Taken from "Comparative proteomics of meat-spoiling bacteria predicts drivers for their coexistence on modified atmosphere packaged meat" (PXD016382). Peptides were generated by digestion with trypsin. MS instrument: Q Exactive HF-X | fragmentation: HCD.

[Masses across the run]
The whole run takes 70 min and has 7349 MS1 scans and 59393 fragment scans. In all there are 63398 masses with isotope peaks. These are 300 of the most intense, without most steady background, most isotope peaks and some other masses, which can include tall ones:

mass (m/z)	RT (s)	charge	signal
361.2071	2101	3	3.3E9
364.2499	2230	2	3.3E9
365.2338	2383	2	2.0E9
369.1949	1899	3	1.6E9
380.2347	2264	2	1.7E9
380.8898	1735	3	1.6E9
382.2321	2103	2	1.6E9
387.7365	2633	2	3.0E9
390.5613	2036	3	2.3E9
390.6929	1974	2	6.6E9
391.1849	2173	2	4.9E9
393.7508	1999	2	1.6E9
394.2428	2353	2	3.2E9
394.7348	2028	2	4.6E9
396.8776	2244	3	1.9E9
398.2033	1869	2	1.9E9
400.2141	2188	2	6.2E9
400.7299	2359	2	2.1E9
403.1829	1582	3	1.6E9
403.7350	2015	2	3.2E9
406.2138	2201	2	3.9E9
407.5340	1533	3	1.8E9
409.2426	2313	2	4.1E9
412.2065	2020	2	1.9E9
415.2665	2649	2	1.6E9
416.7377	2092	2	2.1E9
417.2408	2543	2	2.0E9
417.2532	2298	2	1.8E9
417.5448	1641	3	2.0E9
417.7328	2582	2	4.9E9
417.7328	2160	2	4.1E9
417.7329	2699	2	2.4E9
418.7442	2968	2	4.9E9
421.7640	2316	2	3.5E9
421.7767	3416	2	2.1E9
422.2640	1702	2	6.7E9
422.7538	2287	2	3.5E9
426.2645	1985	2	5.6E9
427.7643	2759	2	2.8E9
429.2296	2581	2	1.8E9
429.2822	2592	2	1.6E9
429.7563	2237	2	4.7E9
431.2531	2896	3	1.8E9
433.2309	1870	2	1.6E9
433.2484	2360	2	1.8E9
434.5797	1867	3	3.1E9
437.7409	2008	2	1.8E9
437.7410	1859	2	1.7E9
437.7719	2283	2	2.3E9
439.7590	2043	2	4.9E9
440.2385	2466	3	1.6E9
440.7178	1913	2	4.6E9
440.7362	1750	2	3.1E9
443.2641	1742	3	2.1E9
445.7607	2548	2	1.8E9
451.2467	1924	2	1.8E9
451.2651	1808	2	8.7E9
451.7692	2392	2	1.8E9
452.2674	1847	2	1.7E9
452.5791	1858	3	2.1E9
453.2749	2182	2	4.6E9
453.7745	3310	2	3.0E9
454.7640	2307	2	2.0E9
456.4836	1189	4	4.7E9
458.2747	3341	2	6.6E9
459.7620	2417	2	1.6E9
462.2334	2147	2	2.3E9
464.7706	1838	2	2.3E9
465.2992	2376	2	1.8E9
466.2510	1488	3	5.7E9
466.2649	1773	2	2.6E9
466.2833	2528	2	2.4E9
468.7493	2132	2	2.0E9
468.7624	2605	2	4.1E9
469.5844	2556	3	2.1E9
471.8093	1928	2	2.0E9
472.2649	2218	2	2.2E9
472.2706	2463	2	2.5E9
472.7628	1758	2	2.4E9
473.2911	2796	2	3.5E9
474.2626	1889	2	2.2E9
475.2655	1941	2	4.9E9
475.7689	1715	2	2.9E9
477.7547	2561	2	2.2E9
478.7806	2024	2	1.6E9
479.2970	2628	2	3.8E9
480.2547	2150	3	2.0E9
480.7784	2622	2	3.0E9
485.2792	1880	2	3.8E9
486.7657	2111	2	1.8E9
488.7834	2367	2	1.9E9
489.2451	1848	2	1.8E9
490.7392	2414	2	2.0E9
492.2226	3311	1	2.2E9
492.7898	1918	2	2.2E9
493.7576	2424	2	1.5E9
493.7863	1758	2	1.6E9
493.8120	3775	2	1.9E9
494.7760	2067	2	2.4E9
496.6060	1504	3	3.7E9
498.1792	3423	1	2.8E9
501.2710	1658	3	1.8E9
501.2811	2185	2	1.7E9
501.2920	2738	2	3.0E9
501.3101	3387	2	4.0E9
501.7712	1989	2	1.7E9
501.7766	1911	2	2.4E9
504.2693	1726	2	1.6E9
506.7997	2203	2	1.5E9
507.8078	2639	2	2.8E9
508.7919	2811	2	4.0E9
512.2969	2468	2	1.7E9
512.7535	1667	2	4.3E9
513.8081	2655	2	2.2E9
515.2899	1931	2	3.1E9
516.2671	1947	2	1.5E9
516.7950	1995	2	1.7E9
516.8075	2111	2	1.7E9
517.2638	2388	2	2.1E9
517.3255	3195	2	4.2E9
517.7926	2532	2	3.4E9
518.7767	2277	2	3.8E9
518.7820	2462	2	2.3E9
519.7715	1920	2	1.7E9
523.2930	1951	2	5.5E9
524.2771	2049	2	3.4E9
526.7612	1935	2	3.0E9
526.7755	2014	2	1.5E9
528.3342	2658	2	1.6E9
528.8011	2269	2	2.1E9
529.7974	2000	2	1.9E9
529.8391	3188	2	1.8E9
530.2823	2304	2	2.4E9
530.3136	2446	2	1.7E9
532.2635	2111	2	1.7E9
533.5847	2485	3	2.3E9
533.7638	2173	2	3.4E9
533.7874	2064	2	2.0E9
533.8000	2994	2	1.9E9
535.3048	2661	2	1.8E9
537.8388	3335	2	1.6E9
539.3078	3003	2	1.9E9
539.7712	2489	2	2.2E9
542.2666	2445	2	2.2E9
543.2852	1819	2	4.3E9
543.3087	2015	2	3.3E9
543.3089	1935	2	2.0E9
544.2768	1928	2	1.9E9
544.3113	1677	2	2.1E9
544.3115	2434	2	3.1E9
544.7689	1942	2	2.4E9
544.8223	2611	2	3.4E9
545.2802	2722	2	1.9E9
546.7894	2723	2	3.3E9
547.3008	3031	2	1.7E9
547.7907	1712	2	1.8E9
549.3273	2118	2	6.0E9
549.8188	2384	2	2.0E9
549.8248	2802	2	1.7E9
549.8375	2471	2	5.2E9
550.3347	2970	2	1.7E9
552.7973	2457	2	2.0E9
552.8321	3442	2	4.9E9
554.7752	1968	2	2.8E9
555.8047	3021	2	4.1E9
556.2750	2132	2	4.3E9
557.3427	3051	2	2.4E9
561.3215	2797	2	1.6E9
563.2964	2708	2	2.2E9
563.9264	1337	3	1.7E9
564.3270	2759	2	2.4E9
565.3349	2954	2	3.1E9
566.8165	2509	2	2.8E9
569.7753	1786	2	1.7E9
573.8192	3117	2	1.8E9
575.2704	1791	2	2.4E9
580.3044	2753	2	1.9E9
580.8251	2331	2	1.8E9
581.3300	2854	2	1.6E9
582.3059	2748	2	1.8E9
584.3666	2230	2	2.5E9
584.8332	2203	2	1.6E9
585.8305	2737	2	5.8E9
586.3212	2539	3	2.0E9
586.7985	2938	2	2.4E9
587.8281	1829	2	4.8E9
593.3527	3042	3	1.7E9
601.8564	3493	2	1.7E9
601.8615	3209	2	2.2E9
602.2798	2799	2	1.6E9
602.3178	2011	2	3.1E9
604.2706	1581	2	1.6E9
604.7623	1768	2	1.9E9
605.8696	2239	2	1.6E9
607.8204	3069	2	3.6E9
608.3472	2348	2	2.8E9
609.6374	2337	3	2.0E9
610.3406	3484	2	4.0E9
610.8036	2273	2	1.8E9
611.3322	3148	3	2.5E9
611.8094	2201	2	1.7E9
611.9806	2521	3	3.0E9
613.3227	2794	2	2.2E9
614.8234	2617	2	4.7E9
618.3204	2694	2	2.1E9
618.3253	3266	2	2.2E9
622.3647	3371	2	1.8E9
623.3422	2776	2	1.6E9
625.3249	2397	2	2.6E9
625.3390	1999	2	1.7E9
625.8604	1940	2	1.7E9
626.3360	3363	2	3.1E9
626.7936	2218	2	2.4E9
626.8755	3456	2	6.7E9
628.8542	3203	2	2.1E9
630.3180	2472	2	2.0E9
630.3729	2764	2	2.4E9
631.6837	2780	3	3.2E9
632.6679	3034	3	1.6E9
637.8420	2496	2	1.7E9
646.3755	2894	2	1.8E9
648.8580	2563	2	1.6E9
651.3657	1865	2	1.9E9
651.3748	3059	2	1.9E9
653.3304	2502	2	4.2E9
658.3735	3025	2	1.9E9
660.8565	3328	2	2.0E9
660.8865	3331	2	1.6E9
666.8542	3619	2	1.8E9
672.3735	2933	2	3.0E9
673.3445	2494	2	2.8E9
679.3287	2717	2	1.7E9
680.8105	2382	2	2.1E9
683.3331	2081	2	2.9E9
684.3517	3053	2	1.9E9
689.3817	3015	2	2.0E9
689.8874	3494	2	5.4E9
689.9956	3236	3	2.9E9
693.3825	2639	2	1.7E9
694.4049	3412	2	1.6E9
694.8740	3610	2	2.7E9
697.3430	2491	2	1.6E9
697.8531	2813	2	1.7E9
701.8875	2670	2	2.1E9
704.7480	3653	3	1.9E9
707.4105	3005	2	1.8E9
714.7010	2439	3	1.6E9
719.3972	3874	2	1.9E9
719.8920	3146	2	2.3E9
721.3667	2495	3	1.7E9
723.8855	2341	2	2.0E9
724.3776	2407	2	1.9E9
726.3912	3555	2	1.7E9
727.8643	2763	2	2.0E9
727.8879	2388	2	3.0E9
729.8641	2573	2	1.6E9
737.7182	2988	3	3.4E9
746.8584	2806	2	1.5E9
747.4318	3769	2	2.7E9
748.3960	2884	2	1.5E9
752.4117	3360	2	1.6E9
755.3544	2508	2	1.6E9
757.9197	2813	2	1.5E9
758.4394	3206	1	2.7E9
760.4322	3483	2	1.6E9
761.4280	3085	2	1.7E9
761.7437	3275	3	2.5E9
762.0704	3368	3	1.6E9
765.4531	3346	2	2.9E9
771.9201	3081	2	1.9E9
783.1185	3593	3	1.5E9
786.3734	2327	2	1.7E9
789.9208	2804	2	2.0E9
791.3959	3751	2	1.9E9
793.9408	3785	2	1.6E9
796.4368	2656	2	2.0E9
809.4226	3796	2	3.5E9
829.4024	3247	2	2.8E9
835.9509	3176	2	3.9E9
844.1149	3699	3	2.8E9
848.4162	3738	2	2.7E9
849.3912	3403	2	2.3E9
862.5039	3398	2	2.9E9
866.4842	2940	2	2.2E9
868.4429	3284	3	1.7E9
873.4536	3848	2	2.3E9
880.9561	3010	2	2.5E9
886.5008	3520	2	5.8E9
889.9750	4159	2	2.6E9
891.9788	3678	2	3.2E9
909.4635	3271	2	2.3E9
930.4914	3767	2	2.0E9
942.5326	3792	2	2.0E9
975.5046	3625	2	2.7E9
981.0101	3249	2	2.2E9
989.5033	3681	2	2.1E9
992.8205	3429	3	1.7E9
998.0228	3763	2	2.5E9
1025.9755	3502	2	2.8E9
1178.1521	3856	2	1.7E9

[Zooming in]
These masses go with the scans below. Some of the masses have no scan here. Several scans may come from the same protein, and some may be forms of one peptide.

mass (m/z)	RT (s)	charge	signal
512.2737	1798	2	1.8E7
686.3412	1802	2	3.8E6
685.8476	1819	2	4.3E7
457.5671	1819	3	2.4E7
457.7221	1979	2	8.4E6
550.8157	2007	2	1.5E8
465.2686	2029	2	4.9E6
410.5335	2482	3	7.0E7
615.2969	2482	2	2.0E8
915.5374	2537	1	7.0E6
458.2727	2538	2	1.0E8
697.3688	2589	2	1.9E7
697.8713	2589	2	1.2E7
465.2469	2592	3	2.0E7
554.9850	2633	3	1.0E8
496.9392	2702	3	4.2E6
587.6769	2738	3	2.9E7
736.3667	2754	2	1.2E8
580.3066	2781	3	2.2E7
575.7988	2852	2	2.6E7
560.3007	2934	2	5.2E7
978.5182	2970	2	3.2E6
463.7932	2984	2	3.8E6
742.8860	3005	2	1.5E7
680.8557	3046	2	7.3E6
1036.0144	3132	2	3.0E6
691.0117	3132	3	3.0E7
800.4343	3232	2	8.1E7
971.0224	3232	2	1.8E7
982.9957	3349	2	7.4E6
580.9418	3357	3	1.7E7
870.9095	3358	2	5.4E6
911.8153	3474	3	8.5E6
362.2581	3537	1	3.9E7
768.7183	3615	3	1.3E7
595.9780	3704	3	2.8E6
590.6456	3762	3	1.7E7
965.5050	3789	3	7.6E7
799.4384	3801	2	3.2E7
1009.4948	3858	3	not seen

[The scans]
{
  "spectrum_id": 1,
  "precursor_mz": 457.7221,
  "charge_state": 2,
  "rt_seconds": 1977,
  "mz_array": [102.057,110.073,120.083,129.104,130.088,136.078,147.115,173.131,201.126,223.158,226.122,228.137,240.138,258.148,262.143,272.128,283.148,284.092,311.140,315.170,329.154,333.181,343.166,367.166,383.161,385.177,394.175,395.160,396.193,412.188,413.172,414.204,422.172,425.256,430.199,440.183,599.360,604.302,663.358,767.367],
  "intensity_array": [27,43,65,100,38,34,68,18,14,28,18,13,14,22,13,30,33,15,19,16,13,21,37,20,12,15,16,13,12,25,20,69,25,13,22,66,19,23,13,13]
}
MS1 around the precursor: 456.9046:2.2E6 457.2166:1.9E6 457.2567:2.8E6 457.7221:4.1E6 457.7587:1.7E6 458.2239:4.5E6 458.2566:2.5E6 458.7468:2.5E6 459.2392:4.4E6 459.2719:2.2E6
Peaks accounted for:
102.06: imm E
120.08: imm F
129.10: y1-H2O
130.09: y1-NH3
136.08: imm Y
147.12: y1
262.14: y2
283.15: a2
311.14: b2
343.17: NVE internal
604.30: y5
767.37: y6
Putative peptide: FYNVEDK, 0.95

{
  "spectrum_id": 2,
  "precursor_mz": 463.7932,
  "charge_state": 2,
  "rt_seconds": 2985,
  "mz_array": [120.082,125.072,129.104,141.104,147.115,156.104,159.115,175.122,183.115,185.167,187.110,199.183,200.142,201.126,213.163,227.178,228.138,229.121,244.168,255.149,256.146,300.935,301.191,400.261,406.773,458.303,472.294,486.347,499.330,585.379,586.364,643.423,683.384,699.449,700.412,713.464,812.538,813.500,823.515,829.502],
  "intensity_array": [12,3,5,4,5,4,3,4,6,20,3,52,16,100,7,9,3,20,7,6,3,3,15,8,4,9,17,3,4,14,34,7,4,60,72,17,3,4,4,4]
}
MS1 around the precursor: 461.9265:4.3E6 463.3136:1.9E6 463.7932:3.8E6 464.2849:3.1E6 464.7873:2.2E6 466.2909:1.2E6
Peaks accounted for:
175.12: y1
199.18: a2
227.18: b2
228.14: y4-NH3++
472.29: y4
585.38: y5
683.38: y6-NH3
700.41: y6
813.50: y7
Putative peptide: IIDILPSR, 0.75; something else, 0.25

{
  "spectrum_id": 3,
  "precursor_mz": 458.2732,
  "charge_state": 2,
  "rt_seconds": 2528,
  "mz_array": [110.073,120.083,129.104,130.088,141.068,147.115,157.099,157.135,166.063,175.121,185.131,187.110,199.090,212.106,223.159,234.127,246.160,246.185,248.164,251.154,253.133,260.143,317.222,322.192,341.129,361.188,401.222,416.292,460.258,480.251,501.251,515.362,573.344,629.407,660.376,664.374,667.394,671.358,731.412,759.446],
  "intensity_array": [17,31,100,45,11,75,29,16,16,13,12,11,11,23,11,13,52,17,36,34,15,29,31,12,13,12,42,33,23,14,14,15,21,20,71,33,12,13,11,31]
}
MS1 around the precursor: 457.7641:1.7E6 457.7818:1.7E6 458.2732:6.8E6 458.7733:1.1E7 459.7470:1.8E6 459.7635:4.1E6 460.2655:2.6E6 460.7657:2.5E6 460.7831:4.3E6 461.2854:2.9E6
Peaks accounted for:
129.10: a2
157.10: b2
175.12: y1
246.16: y2
361.19: y3
460.26: y4
573.34: y5
660.38: y6
759.45: y7
Putative peptide: GVVSLVDAR, 0.99

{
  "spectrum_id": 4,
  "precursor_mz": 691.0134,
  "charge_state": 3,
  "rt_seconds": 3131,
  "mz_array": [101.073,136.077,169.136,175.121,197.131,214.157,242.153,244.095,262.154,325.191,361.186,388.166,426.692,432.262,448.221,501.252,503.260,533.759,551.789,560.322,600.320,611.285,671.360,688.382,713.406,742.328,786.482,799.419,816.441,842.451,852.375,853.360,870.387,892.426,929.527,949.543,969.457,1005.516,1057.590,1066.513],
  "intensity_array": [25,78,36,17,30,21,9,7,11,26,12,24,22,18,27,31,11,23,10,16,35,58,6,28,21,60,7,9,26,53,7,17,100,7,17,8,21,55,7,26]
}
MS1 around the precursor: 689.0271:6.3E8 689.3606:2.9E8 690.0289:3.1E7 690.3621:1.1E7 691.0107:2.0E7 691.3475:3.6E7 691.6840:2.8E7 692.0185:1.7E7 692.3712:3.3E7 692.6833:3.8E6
Peaks accounted for:
101.07: imm Q
136.08: imm Y
169.14: PV-CO internal
175.12: y1
197.13: PV internal
325.19: PVQ internal
361.19: y3
388.17: b3
426.69: y7-H2O++
448.22: y4
501.25: b4
503.26: b8++
533.76: y9++
551.79: b9++
600.32: b5
611.29: y5
713.41: b6
742.33: y6
842.45: b7
852.38: y7-H2O
853.36: y7-NH3
870.39: y7
969.46: y8
1005.52: b8
1066.51: y9
Putative peptide: SYHIVIEYPVQMYSGER, 0.99

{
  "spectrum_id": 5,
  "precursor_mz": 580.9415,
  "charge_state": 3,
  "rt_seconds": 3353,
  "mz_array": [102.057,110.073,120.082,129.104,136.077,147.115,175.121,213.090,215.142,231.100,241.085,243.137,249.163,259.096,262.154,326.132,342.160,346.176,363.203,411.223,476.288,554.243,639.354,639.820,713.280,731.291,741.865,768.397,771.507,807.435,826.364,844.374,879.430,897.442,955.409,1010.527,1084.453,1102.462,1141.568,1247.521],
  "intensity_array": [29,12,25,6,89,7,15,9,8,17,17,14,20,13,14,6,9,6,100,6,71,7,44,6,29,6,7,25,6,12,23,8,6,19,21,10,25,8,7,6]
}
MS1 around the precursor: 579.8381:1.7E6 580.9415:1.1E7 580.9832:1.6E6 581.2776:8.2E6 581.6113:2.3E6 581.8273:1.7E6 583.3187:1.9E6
Peaks accounted for:
102.06: a1
110.07: imm H
120.08: imm F
136.08: imm Y
175.12: y1
215.14: IT internal
231.10: a2
241.09: b2-H2O
243.14: IE internal
259.10: b2
262.15: y2
326.13: GHM internal
342.16: FGH internal
346.18: y3-NH3
363.20: y3
476.29: y4
639.35: y5
639.82: y10++
713.28: b6-H2O
731.29: b6
741.87: y12++
768.40: y6
826.36: b7-H2O
844.37: b7
879.43: y7-H2O
897.44: y7
955.41: b8-H2O
1010.53: y8
1084.45: b9-H2O
1102.46: b9
1141.57: y9
1247.52: b10-H2O
Putative peptide: EEFGHMIEEYITSR, 0.99

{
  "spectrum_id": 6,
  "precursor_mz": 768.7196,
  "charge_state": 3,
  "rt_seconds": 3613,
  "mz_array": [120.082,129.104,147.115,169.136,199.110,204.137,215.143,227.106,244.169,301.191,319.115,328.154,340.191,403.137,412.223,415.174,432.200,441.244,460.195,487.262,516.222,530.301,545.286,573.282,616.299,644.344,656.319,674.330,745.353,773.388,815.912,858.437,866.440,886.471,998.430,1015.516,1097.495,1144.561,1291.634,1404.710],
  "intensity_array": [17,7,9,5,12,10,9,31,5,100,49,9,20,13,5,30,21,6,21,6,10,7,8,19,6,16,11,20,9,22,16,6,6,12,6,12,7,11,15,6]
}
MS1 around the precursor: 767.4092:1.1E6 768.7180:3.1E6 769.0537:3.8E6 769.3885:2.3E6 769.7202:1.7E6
Peaks accounted for:
120.08: imm F
147.12: y1
644.34: y11-H2O++
998.43: b7
1097.50: b8
Putative peptide: MDWDRFFVPYQQTVTELK selected as M+1, 0.50; something else, 0.50

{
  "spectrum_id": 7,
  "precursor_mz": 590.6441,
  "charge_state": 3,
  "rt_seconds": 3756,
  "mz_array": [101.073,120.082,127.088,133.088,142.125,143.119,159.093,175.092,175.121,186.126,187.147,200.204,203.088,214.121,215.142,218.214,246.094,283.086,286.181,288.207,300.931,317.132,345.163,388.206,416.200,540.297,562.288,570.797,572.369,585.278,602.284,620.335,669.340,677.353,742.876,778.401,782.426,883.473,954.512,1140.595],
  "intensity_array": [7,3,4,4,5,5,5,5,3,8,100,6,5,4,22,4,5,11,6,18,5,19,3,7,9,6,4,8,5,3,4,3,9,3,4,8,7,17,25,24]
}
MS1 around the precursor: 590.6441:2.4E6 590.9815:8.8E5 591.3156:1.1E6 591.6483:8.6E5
Peaks accounted for:
159.09: imm W
175.09: AM-CO internal
175.12: y1
186.13: NV-CO internal
187.15: a2
203.09: AM internal
214.12: NV internal
215.14: b2
246.09: MN internal
286.18: b3
288.21: y2
317.13: AMN internal
345.16: MNV internal
416.20: AMNV internal
540.30: y4
562.29: y9-NH3++
570.80: y9++
620.34: y10++
669.34: y5
677.35: y11++
742.88: y12++
778.40: y13++
782.43: y6
883.47: y7
954.51: y8
1140.60: y9
Putative peptide: TIAMNVWATIEHDLR, 0.99

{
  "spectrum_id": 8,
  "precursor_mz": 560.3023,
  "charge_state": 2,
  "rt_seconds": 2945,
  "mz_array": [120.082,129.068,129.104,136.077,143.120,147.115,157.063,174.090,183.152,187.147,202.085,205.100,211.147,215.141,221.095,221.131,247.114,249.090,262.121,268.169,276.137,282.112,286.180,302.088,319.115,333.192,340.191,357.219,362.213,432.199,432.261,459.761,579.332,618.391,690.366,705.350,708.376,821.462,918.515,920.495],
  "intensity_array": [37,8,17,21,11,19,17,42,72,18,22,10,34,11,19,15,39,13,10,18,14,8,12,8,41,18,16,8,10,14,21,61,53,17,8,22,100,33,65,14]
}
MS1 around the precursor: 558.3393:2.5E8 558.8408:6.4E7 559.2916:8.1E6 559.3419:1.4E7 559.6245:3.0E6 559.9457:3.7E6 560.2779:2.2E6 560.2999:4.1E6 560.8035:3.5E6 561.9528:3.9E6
Peaks accounted for:
120.08: imm F
174.09: a2
183.15: PI-CO internal
202.09: b2
211.15: PI internal
282.11: b3-NH3
333.19: y3
340.19: PIE internal
432.26: y4
459.76: y8++
579.33: y5
690.37: y6-H2O
708.38: y6
821.46: y7
918.52: y8
Putative peptide: NSPIEFVTGR, 0.99

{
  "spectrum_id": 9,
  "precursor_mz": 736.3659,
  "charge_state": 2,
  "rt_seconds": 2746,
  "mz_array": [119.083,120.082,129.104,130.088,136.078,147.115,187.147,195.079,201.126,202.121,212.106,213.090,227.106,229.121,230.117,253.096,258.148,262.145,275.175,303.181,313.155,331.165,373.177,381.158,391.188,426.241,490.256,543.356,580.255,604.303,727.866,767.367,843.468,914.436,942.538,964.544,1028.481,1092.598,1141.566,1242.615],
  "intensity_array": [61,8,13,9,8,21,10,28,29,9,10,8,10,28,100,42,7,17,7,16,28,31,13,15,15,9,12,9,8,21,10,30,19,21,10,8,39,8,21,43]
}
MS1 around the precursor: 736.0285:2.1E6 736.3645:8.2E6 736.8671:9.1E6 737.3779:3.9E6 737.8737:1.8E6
Compared with scan 1, the neutral mass is about 557.29 Da heavier. The peaks in common include scan 1's y1, y2, y5 and y6.
Peaks accounted for:
120.08: imm F
129.10: y1-H2O
130.09: y1-NH3
136.08: imm Y
147.12: y1
201.13: VE-CO internal
202.12: a2
212.11: b2-H2O
213.09: b2-NH3
229.12: VE internal
230.12: b2
262.15: y2
313.16: b3-H2O
331.17: b3
373.18: y3-H2O
391.19: y3
426.24: b4-H2O
490.26: y4
604.30: y5
767.37: y6
914.44: y7
1028.48: y8
1141.57: y9
1242.62: y10
Putative peptide: TQTLNFYNVEDK, 0.99
Further peaks fit a co-eluting peptide: DHQQAINFMLQK [z=2] - b2 253.10, y2 275.18, b3 381.16, b5 580.26, y8 964.54, y9 1092.60

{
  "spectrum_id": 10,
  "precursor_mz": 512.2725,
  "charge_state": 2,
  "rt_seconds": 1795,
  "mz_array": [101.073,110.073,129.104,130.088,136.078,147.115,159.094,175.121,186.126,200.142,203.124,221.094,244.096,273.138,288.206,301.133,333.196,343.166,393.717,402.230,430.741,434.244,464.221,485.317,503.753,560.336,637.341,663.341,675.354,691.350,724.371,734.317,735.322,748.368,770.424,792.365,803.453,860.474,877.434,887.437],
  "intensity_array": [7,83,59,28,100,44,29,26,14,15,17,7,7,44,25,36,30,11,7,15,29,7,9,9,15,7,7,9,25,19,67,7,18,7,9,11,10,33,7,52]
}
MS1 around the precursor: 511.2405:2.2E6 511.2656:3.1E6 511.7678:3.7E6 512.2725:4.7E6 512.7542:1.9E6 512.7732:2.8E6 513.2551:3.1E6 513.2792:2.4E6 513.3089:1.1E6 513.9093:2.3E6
Peaks accounted for:
101.07: imm Q
129.10: y1-H2O
130.09: y1-NH3
136.08: imm Y
147.12: y1
159.09: imm W
186.13: GK internal
221.09: b2
244.10: DQ internal
333.20: y2
343.17: DQV internal
393.72: y6-NH3++
402.23: y6++
430.74: y7++
464.22: b4
675.35: y5
691.35: b6
803.45: y6
860.47: y7
877.43: b7
Putative peptide: YGKDQVWK, 0.99

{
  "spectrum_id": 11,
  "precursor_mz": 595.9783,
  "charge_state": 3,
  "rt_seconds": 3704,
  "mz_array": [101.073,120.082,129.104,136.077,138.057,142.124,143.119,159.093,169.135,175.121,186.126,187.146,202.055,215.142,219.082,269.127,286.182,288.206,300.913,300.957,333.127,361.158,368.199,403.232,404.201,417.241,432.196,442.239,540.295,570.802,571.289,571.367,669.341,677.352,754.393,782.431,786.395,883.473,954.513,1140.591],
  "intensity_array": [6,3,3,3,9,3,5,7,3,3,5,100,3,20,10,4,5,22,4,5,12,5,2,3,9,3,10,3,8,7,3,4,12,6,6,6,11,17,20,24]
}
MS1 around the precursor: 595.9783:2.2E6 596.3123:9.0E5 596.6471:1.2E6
Against scan 7, this peptide measures about 16.00 Da heavier. The peaks in common include that scan's y4, y5, y6, y7, y8, y9, y9++ and y11++. Moved by the same mass, divided by the ion's charge: scan 7's y13++ to 786.40.
Peaks accounted for:
159.09: imm W
175.12: y1
187.15: a2
215.14: b2
219.08: AM[+15.9949] internal
286.18: b3
288.21: y2
333.13: AM[+15.9949]N internal
361.16: M[+15.9949]NV internal
403.23: y3
432.20: AM[+15.9949]NV internal
442.24: y7++
540.30: y4
570.80: y9++
669.34: y5
677.35: y11++
754.39: y13-CH4SO++
782.43: y6
786.40: y13++
883.47: y7
954.51: y8
1140.59: y9
Putative peptide: TIAM[+15.9949]NVWATIEHDLR, 0.99

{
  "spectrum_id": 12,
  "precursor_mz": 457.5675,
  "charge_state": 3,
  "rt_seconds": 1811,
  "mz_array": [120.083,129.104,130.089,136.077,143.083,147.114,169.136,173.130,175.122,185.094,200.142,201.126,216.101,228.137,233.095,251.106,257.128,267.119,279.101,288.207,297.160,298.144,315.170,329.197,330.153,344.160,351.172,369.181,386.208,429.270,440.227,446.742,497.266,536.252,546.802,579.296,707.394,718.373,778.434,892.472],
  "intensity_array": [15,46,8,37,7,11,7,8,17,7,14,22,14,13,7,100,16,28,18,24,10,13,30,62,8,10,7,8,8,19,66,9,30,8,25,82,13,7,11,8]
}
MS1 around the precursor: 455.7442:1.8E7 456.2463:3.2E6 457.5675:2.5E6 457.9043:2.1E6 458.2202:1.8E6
Peaks accounted for:
136.08: imm Y
173.13: VT-CO internal
175.12: y1
185.09: PS internal
200.14: AK internal
201.13: VT internal
216.10: TN internal
251.11: a2
279.10: b2
297.16: VTN-H2O internal
315.17: VTN internal
386.21: VTNA internal
446.74: y8++
497.27: y9++
546.80: y10++
579.30: y5
707.39: y6
778.43: y7
892.47: y8
Putative peptide: DYVTNAKPSGYR, 0.99

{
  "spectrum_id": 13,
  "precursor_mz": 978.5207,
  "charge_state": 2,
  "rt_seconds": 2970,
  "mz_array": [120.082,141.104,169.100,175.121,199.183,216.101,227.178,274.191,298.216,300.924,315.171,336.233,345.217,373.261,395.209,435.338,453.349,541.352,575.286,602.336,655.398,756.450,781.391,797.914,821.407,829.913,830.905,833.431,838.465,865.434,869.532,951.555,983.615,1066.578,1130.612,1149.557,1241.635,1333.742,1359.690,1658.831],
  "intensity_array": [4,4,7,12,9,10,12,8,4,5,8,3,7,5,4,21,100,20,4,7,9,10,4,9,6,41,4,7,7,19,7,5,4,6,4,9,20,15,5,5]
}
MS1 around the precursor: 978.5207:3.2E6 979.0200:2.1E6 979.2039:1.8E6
Peaks accounted for:
175.12: y1
199.18: a2
227.18: b2
274.19: y2
298.22: b3
373.26: y3
541.35: y5
655.40: y6
756.45: y7
781.39: y14++
797.91: y15-CH4SO++
821.41: y15-NH3++
829.91: y15++
833.43: y16-CH4SO++
865.43: y16++
869.53: y8
1130.61: y10
1359.69: y12
1658.83: y15
Putative peptide: IIAPAMNDNM[+15.9949]LTNPAVVR, 0.98

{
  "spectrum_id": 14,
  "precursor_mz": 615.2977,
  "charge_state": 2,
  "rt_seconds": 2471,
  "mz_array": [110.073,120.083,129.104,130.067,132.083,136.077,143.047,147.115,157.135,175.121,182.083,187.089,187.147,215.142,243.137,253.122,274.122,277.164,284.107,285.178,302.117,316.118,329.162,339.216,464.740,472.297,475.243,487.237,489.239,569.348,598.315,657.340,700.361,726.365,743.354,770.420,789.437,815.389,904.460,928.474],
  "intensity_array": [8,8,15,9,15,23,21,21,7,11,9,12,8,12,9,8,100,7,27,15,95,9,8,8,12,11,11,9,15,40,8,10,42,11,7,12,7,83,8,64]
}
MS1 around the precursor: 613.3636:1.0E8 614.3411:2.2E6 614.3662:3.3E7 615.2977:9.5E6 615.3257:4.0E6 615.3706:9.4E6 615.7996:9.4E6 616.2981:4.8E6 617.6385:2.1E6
Peaks accounted for:
110.07: imm H
136.08: imm Y
182.08: y1
253.12: y2
274.12: a2
284.11: b2-H2O
302.12: b2
329.16: DGR internal
464.74: y8++
487.24: y4
489.24: b8++
700.36: y6
743.35: b6
815.39: y7
928.47: y8
Putative peptide: DWIDGRPHAY, 0.99

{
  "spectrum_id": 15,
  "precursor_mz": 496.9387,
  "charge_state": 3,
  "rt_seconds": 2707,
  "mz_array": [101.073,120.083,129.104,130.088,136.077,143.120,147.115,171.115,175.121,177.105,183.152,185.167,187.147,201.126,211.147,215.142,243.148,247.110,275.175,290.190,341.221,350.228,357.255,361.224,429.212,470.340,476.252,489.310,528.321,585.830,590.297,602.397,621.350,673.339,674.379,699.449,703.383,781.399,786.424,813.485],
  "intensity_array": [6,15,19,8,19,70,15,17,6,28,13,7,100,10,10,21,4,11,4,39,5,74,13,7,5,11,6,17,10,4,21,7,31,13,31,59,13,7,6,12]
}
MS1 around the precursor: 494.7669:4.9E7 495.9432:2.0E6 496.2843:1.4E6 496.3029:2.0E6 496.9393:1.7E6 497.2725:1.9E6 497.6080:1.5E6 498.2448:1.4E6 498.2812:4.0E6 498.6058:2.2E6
Peaks accounted for:
175.12: y1
243.15: b2
361.22: y3
429.21: b4
476.25: y4
590.30: y5
673.34: b6
703.38: y6
786.42: b7
Putative peptide: KNADMLIINDVSR, 0.90

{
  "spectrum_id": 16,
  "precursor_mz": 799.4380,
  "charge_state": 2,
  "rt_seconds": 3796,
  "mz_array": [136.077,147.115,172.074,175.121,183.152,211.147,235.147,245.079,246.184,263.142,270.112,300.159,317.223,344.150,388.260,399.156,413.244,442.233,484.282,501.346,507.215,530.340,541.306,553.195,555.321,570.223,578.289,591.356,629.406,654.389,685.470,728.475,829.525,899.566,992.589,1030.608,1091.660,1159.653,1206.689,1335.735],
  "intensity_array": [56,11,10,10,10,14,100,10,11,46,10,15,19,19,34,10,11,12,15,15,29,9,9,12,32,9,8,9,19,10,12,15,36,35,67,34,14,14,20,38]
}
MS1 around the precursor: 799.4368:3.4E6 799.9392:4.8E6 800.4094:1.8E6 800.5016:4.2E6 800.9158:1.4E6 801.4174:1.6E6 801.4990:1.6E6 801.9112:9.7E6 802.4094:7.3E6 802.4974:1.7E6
Peaks accounted for:
136.08: imm Y
175.12: y1
235.15: a2
245.08: ED internal
263.14: b2
344.15: VED internal
507.22: b4
530.34: y4
629.41: y5
728.48: y6
829.53: y7
992.59: y8
1091.66: y9
1206.69: y10
1335.74: y11
Putative peptide: YVEDVYTVVELLR, 0.99

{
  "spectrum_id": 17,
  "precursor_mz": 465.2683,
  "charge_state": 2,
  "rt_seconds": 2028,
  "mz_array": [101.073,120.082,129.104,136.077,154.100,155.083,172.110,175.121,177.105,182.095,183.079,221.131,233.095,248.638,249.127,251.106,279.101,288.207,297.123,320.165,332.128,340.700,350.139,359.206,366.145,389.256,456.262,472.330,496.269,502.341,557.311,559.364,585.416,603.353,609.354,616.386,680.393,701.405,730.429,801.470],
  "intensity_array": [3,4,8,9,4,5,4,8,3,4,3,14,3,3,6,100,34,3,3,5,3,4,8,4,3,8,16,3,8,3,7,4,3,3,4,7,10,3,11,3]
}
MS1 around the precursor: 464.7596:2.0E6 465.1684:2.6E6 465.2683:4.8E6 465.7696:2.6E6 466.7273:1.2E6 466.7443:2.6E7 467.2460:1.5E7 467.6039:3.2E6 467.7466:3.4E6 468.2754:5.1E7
Peaks accounted for:
101.07: a1
172.11: a2
175.12: y1
182.10: b2-H2O
183.08: b2-NH3
288.21: y2
297.12: b3-NH3
389.26: y3
456.26: precursor-H2O++
502.34: y4
559.36: y5
616.39: y6
730.43: y7
801.47: y8
Putative peptide: QANGGLTLR, 0.99

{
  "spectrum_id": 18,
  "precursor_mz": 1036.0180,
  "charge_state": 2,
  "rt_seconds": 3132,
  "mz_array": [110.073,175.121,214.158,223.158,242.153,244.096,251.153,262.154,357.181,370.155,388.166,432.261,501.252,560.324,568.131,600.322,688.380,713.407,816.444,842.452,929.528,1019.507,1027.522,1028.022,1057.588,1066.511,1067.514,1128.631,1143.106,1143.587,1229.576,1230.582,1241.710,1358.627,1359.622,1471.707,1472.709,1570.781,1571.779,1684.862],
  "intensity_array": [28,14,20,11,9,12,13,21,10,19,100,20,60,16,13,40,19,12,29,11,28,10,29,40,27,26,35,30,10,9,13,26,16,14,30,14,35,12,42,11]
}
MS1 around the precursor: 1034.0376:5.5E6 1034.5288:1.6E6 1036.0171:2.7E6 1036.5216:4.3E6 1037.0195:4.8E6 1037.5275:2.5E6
The same neutral mass as scan 4, in a different charge state and at about the same time. Shared peaks include that scan's b3, b4, b5, b6, b7, y1 and y9.
Peaks accounted for:
110.07: imm H
175.12: y1
370.16: b3-H2O
388.17: b3
501.25: b4
600.32: b5
713.41: b6
842.45: b7
1066.51: y9
1067.51: y9 iso1
1229.58: y10
1358.63: y11
1471.71: y12
1570.78: y13
Putative peptide: SYHIVIEYPVQMYSGER, 0.90

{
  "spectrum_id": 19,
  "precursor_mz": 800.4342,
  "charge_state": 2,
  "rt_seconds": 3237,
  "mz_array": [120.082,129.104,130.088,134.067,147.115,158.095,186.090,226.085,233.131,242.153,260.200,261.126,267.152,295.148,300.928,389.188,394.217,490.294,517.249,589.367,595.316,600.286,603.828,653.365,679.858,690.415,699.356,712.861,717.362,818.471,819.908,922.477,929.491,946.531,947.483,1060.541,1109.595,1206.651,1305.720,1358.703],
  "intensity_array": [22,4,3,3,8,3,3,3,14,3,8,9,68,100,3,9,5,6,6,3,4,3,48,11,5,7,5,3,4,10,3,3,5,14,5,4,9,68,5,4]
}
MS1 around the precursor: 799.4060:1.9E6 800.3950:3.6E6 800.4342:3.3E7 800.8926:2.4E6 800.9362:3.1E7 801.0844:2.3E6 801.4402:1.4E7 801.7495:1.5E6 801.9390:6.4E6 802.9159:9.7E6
Peaks accounted for:
120.08: imm F
129.10: y1-H2O
130.09: y1-NH3
147.12: y1
233.13: PY-CO internal
260.20: y2
261.13: PY internal
267.15: a2
295.15: b2
389.19: PYQ internal
394.22: b3
490.29: y4
517.25: PYQQ internal
589.37: y5
595.32: y10-NH3++
603.83: y10++
653.37: y11++
690.42: y6
717.36: PYQQTV internal
818.47: y7
946.53: y8
1109.60: y9
1206.65: y10
1305.72: y11
Putative peptide: FFVPYQQTVTELK, 0.99

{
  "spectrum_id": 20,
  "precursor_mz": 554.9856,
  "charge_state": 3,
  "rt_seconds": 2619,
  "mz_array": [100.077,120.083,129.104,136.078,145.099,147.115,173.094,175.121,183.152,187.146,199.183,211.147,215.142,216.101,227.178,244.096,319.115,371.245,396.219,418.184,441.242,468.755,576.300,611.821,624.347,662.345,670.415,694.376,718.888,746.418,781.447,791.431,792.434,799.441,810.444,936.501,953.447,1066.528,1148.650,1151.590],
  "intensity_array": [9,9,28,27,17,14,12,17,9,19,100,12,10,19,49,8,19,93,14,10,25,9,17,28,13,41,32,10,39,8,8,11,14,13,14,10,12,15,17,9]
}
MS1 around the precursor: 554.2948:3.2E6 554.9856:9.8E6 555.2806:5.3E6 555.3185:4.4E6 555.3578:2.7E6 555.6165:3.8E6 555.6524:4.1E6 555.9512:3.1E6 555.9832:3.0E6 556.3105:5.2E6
Peaks accounted for:
145.10: TA-CO internal
173.09: TA internal
175.12: y1
187.15: IT-CO internal
199.18: a2
215.14: IT internal
216.10: GGT internal
227.18: b2
371.25: y3
468.76: y8++
576.30: y11++
611.82: y12++
662.35: y13++
718.89: y14++
799.44: y7
936.50: y8
1151.59: y11
Putative peptide: IIITAGGTHEALDPVR, 0.99

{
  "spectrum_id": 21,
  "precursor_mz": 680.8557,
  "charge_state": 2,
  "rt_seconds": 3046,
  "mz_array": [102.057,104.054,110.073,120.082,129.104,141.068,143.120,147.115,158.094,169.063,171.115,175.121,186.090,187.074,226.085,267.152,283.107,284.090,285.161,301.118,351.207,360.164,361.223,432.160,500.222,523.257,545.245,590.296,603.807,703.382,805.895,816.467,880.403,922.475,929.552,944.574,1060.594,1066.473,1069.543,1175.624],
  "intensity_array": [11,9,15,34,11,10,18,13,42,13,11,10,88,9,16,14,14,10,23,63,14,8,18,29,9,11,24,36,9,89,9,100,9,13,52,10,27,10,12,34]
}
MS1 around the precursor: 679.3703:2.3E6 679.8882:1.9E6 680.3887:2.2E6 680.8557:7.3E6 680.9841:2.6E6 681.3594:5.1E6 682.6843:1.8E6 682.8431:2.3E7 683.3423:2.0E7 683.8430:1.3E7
Against scan 15, this peptide measures about 128.10 Da lighter. Shared peaks include scan 15's y1, y3, y5 and y6. Shifted by that mass: scan 15's b4 to 301.12 (b3 here), b6 to 545.25 (b5 here).
Peaks accounted for:
104.05: imm M
158.09: a2
169.06: b2-NH3
175.12: y1
186.09: b2
187.07: AD internal
283.11: b3-H2O
284.09: b3-NH3
301.12: b3
360.16: DML internal
361.22: y3
432.16: b4
545.25: b5
590.30: y5
703.38: y6
816.47: y7
929.55: y8
1060.59: y9
1175.62: y10
Putative peptide: NADMLIINDVSR, 0.99

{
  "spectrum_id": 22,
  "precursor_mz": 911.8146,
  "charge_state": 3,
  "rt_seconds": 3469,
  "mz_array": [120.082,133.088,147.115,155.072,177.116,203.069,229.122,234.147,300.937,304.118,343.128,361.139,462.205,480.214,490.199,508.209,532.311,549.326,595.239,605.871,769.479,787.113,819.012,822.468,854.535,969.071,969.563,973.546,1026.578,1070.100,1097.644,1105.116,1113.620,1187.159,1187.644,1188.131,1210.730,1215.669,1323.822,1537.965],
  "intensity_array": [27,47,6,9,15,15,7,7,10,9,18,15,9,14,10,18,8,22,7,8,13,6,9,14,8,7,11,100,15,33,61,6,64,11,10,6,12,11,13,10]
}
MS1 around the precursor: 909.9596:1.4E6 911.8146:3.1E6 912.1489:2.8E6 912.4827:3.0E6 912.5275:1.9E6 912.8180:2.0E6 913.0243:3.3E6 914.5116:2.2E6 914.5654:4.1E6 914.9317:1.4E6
Peaks accounted for:
120.08: imm F
147.12: y1
203.07: b2
234.15: y2
304.12: b3
343.13: b4-H2O
361.14: b4
480.21: a5
490.20: b5-H2O
508.21: b5
549.33: y10++
595.24: b6
605.87: y11++
769.48: y14++
819.01: y15++
854.54: y16++
969.07: y18++
1026.58: y19++
1070.10: y20++
1097.64: y10
1105.12: y21-NH3++
1113.62: y21++
1187.16: y22++
1210.73: y11
1215.67: y23++
1323.82: y12
1537.97: y14
Putative peptide: SDTGFSSDDNAVTILIPGRLPETLSK, 0.99

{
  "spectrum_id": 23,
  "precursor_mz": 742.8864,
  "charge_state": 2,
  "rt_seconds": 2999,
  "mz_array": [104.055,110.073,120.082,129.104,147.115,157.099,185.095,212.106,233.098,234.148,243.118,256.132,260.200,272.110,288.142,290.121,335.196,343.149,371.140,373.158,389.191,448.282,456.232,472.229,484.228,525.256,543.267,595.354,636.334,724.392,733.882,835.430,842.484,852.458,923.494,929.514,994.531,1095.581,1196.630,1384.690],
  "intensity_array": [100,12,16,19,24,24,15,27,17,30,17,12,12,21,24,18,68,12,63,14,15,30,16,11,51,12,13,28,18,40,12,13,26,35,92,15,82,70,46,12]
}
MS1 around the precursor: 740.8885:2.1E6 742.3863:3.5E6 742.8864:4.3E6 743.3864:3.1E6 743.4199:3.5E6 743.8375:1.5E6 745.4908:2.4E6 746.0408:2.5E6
Peaks accounted for:
104.06: imm M
120.08: imm F
129.10: a2
147.12: y1
157.10: b2
233.10: MT internal
234.15: y2
272.11: GMT-H2O internal
288.14: b3
290.12: GMT internal
335.20: y3
389.19: b4
448.28: y4
472.23: b5-H2O
543.27: b6-H2O
595.35: y5
724.39: y6
835.43: y7-NH3
852.46: y7
923.49: y8
994.53: y9
1095.58: y10
1196.63: y11
1384.69: y13
Putative peptide: VGMTTAAQEFITSK selected as M+1, 0.99

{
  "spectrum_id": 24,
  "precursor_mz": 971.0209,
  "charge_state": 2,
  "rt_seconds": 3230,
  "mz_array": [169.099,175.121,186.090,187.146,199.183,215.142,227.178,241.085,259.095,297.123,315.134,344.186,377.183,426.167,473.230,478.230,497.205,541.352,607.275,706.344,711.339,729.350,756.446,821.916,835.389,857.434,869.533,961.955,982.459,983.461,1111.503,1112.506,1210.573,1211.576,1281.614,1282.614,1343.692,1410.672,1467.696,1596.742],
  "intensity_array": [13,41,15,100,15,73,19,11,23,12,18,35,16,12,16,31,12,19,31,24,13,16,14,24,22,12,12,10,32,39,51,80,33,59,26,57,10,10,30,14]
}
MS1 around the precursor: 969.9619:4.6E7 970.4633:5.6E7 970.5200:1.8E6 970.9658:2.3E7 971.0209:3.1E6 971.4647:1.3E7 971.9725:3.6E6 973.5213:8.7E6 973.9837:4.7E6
Peaks accounted for:
175.12: y1
199.18: a2
227.18: b2
541.35: y5
729.35: y13-NH3++
756.45: y7
821.92: y15++
857.43: y16++
869.53: y8
1343.69: y12
Putative peptide: IIAPAMNDNMLTNPAVVR selected as M+1, 0.90

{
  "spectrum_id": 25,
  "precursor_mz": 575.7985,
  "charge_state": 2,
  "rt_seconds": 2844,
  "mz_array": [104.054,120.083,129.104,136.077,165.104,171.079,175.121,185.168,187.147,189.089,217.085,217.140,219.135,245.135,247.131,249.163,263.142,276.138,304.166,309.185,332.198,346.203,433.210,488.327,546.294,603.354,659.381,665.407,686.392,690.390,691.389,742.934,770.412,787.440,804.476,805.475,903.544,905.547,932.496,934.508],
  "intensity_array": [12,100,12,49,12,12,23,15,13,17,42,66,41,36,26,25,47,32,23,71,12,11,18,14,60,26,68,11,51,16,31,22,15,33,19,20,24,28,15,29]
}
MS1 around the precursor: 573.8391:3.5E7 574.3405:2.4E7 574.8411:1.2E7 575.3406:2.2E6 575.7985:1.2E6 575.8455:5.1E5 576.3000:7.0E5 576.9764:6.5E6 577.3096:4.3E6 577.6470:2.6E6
Peaks accounted for:
120.08: imm F
175.12: y1
189.09: a2
217.09: b2
304.17: y2
433.21: y3
546.29: y4
659.38: y5
770.41: y6-NH3
787.44: y6
934.51: y7
Putative peptide: TDFQILEER, 0.99

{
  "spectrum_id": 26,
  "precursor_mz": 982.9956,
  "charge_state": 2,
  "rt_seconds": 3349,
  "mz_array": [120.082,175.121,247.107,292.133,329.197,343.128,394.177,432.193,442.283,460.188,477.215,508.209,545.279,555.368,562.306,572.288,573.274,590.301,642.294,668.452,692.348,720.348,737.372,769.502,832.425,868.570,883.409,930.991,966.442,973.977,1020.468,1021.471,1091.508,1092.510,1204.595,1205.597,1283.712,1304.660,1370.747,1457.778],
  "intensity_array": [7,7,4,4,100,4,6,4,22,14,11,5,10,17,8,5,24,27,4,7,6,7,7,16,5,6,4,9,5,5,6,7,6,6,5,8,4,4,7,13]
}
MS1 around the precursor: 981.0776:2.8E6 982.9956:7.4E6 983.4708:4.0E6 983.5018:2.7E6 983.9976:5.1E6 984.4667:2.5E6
Compared with scan 22, this peptide measures about 768.45 Da lighter. Recurring here: scan 22's b5. Moved by the same mass: that scan's y10 to 329.20 (y3 here), y11 to 442.28 (y4 here), y12 to 555.37 (y5 here), y14 to 769.50 (y7 here).
Peaks accounted for:
120.08: imm F
175.12: y1
292.13: GFS internal
329.20: y3
343.13: b4-H2O
442.28: y4
508.21: b5
555.37: y5
668.45: y6
769.50: y7
868.57: y8
1283.71: y12
1370.75: y13
1457.78: y14
Putative peptide: SDTGFSSDDNAVTILIPGR, 0.99

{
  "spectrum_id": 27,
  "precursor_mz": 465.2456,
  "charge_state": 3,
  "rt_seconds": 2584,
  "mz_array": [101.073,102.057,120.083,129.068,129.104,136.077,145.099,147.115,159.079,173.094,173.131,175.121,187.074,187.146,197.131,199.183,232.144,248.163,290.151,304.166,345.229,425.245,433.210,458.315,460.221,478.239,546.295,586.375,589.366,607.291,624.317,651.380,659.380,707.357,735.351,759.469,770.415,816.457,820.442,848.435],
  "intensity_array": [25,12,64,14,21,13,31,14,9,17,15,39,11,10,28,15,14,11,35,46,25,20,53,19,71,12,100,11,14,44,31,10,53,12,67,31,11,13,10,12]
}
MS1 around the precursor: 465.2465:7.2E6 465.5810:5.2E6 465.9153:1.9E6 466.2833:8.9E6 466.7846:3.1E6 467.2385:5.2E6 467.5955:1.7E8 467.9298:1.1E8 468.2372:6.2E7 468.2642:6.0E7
Against scan 25, the neutral mass is about 243.13 Da heavier. Recurring here: scan 25's y1, y2, y3, y4 and y5. Shifted by that mass: that scan's b2 to 460.22 (b4 here).
Peaks accounted for:
101.07: imm Q
102.06: imm E
120.08: imm F
175.12: y1
304.17: y2
433.21: y3
460.22: b4
546.30: y4
607.29: b5
659.38: y5
707.36: a6
735.35: b6
770.42: y6-NH3
820.44: a7
848.44: b7
Putative peptide: SRTDFQILEER, 0.99

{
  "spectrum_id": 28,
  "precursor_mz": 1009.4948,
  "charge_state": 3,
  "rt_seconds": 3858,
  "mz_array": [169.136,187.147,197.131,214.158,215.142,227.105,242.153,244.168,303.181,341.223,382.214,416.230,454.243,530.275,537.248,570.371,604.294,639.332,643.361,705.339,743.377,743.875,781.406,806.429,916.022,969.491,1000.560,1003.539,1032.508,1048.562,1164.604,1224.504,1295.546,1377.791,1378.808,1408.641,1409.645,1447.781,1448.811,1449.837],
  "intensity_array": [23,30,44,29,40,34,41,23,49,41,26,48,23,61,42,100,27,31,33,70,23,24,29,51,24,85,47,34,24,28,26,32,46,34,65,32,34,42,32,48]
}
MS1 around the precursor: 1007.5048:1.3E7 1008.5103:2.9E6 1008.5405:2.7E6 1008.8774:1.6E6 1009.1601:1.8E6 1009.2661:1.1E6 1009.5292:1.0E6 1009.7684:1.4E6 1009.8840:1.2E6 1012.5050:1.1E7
Peaks accounted for:
303.18: y2
537.25: b5
604.29: y4
705.34: b7
743.38: b14-H2O++
743.88: b14-H2O++ iso1
1032.51: b10
1224.50: y9
1295.55: y10
1408.64: y11
1409.65: y11 iso1
Putative peptide: HGDNLPAPMVEQLTILADDNFEWDQR selected as M+2, 0.90

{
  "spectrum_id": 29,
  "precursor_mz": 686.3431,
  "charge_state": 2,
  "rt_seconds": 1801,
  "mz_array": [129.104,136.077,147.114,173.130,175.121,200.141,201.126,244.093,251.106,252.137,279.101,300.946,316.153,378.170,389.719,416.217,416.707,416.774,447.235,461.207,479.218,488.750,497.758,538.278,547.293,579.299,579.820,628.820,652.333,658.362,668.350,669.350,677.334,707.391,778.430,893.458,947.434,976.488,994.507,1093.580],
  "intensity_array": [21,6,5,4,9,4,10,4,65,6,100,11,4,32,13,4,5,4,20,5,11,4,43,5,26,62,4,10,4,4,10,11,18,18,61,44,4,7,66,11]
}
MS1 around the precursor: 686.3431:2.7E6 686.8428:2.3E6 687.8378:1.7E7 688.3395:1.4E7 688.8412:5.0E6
Compared with scan 12, this peptide measures about 0.99 Da heavier. The peaks in common include scan 12's b2, y1, y5, y6 and y7. Moved by the same mass, divided by the ion's charge: that scan's y8 to 893.46, y8++ to 447.24, y9++ to 497.76, y10++ to 547.29.
Peaks accounted for:
136.08: imm Y
173.13: VT-CO internal
175.12: y1
200.14: AK internal
201.13: VT internal
251.11: a2
279.10: b2
316.15: VTN[+0.9840] internal
378.17: b3
389.72: y7++
416.22: TN[+0.9840]AK internal
447.24: y8++
461.21: b4-H2O
479.22: b4
488.75: y9-H2O++
497.76: y9++
547.29: y10++
579.30: y5
628.82: y11++
677.33: precursor-H2O++
707.39: y6
778.43: y7
893.46: y8
976.49: y9-H2O
994.51: y9
1093.58: y10
Putative peptide: DYVTN[+0.9840]AKPSGYR, 0.99

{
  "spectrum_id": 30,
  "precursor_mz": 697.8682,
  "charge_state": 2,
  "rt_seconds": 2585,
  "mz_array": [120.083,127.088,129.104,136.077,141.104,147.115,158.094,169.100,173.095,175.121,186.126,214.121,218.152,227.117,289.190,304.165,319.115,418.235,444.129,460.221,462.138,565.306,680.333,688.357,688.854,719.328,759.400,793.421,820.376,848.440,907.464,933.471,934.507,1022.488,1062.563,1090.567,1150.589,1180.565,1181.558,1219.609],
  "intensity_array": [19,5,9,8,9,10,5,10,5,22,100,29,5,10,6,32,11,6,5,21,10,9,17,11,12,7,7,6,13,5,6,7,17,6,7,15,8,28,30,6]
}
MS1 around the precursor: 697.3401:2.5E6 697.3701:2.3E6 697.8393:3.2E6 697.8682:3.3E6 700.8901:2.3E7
Peaks accounted for:
120.08: imm F
158.09: y1-NH3
175.12: y1
227.12: b2-NH3
304.17: y2
460.22: b4
688.36: precursor-H2O++
688.85: precursor-NH3++
848.44: b7
934.51: y7
1090.57: b9
1150.59: y9
1219.61: b10
Putative peptide: SRTDFQILEER selected as M+1, 0.99

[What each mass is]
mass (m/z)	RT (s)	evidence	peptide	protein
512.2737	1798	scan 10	YGKDQVWK	yihA
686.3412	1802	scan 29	DYVTN[+0.9840]AKPSGYR	GTP pyrophosphokinase (A0ABP2B6M1)
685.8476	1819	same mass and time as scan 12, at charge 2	DYVTNAKPSGYR	GTP pyrophosphokinase (A0ABP2B6M1)
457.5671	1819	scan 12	DYVTNAKPSGYR	GTP pyrophosphokinase (A0ABP2B6M1)
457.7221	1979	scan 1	FYNVEDK	yihA
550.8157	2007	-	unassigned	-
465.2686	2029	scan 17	QANGGLTLR	coaBC
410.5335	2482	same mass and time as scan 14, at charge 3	DWIDGRPHAY	rpsN
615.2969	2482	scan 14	DWIDGRPHAY	rpsN
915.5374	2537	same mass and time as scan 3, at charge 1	GVVSLVDAR	yihA
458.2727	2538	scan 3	GVVSLVDAR	yihA
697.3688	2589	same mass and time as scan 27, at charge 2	SRTDFQILEER	GTP pyrophosphokinase (A0ABP2B6M1)
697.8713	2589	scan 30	SRTDFQILEER selected as M+1	GTP pyrophosphokinase (A0ABP2B6M1)
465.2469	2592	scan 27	SRTDFQILEER	GTP pyrophosphokinase (A0ABP2B6M1)
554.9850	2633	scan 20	IIITAGGTHEALDPVR	coaBC
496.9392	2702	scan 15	KNADMLIINDVSR	coaBC
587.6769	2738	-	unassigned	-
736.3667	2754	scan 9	TQTLNFYNVEDK	yihA
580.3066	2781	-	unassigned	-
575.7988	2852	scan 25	TDFQILEER	GTP pyrophosphokinase (A0ABP2B6M1)
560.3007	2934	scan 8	NSPIEFVTGR	GTP pyrophosphokinase (A0ABP2B6M1)
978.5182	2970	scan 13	IIAPAMNDNM[+15.9949]LTNPAVVR	coaBC
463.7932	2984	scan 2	IIDILPSR (uncertain)	-
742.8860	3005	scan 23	VGMTTAAQEFITSK selected as M+1	coaBC
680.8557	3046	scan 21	NADMLIINDVSR	coaBC
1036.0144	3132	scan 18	SYHIVIEYPVQMYSGER	GTP pyrophosphokinase (A0ABP2B6M1)
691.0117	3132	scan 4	SYHIVIEYPVQMYSGER	GTP pyrophosphokinase (A0ABP2B6M1)
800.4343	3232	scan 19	FFVPYQQTVTELK	GTP pyrophosphokinase (A0ABP2B6M1)
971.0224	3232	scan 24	IIAPAMNDNMLTNPAVVR selected as M+1	coaBC
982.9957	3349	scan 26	SDTGFSSDDNAVTILIPGR	coaBC
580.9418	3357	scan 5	EEFGHMIEEYITSR	yihA
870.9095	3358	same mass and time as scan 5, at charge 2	EEFGHMIEEYITSR	yihA
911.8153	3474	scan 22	SDTGFSSDDNAVTILIPGRLPETLSK	coaBC
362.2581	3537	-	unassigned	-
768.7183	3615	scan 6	MDWDRFFVPYQQTVTELK selected as M+1 (uncertain)	GTP pyrophosphokinase (A0ABP2B6M1), if the peptide is right
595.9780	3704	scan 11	TIAM[+15.9949]NVWATIEHDLR	GTP pyrophosphokinase (A0ABP2B6M1)
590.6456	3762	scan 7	TIAMNVWATIEHDLR	GTP pyrophosphokinase (A0ABP2B6M1)
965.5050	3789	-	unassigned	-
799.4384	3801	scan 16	YVEDVYTVVELLR	GTP pyrophosphokinase (A0ABP2B6M1)
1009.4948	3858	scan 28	HGDNLPAPMVEQLTILADDNFEWDQR selected as M+2	GTP pyrophosphokinase (A0ABP2B6M1)

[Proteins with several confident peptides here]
- Scans 1, 3, 5, 9 and 10: 5 peptides of Probable GTP-binding protein EngB (yihA, A0AB35FYM5). These scans cover residues 59-70, 90-103, 108-116 and 181-188 of its 194 residues.
- Scans 4, 7, 8, 11, 12, 16, 18, 19, 25, 27, 28, 29 and 30: 9 peptides of GTP pyrophosphokinase (C122C_0386, A0ABP2B6M1). These scans cover residues 6-18, 34-43, 80-132, 142-156 and 159-184 of its 192 residues. Scan 6 may belong here too.
- Scans 13, 15, 17, 20, 21, 22, 23, 24 and 26: 8 peptides of Coenzyme A biosynthesis bifunctional protein CoaBC (coaBC, A0ABM9V152). These scans cover residues 36-49, 117-134, 190-205, 291-299 and 341-379 of its 397 residues.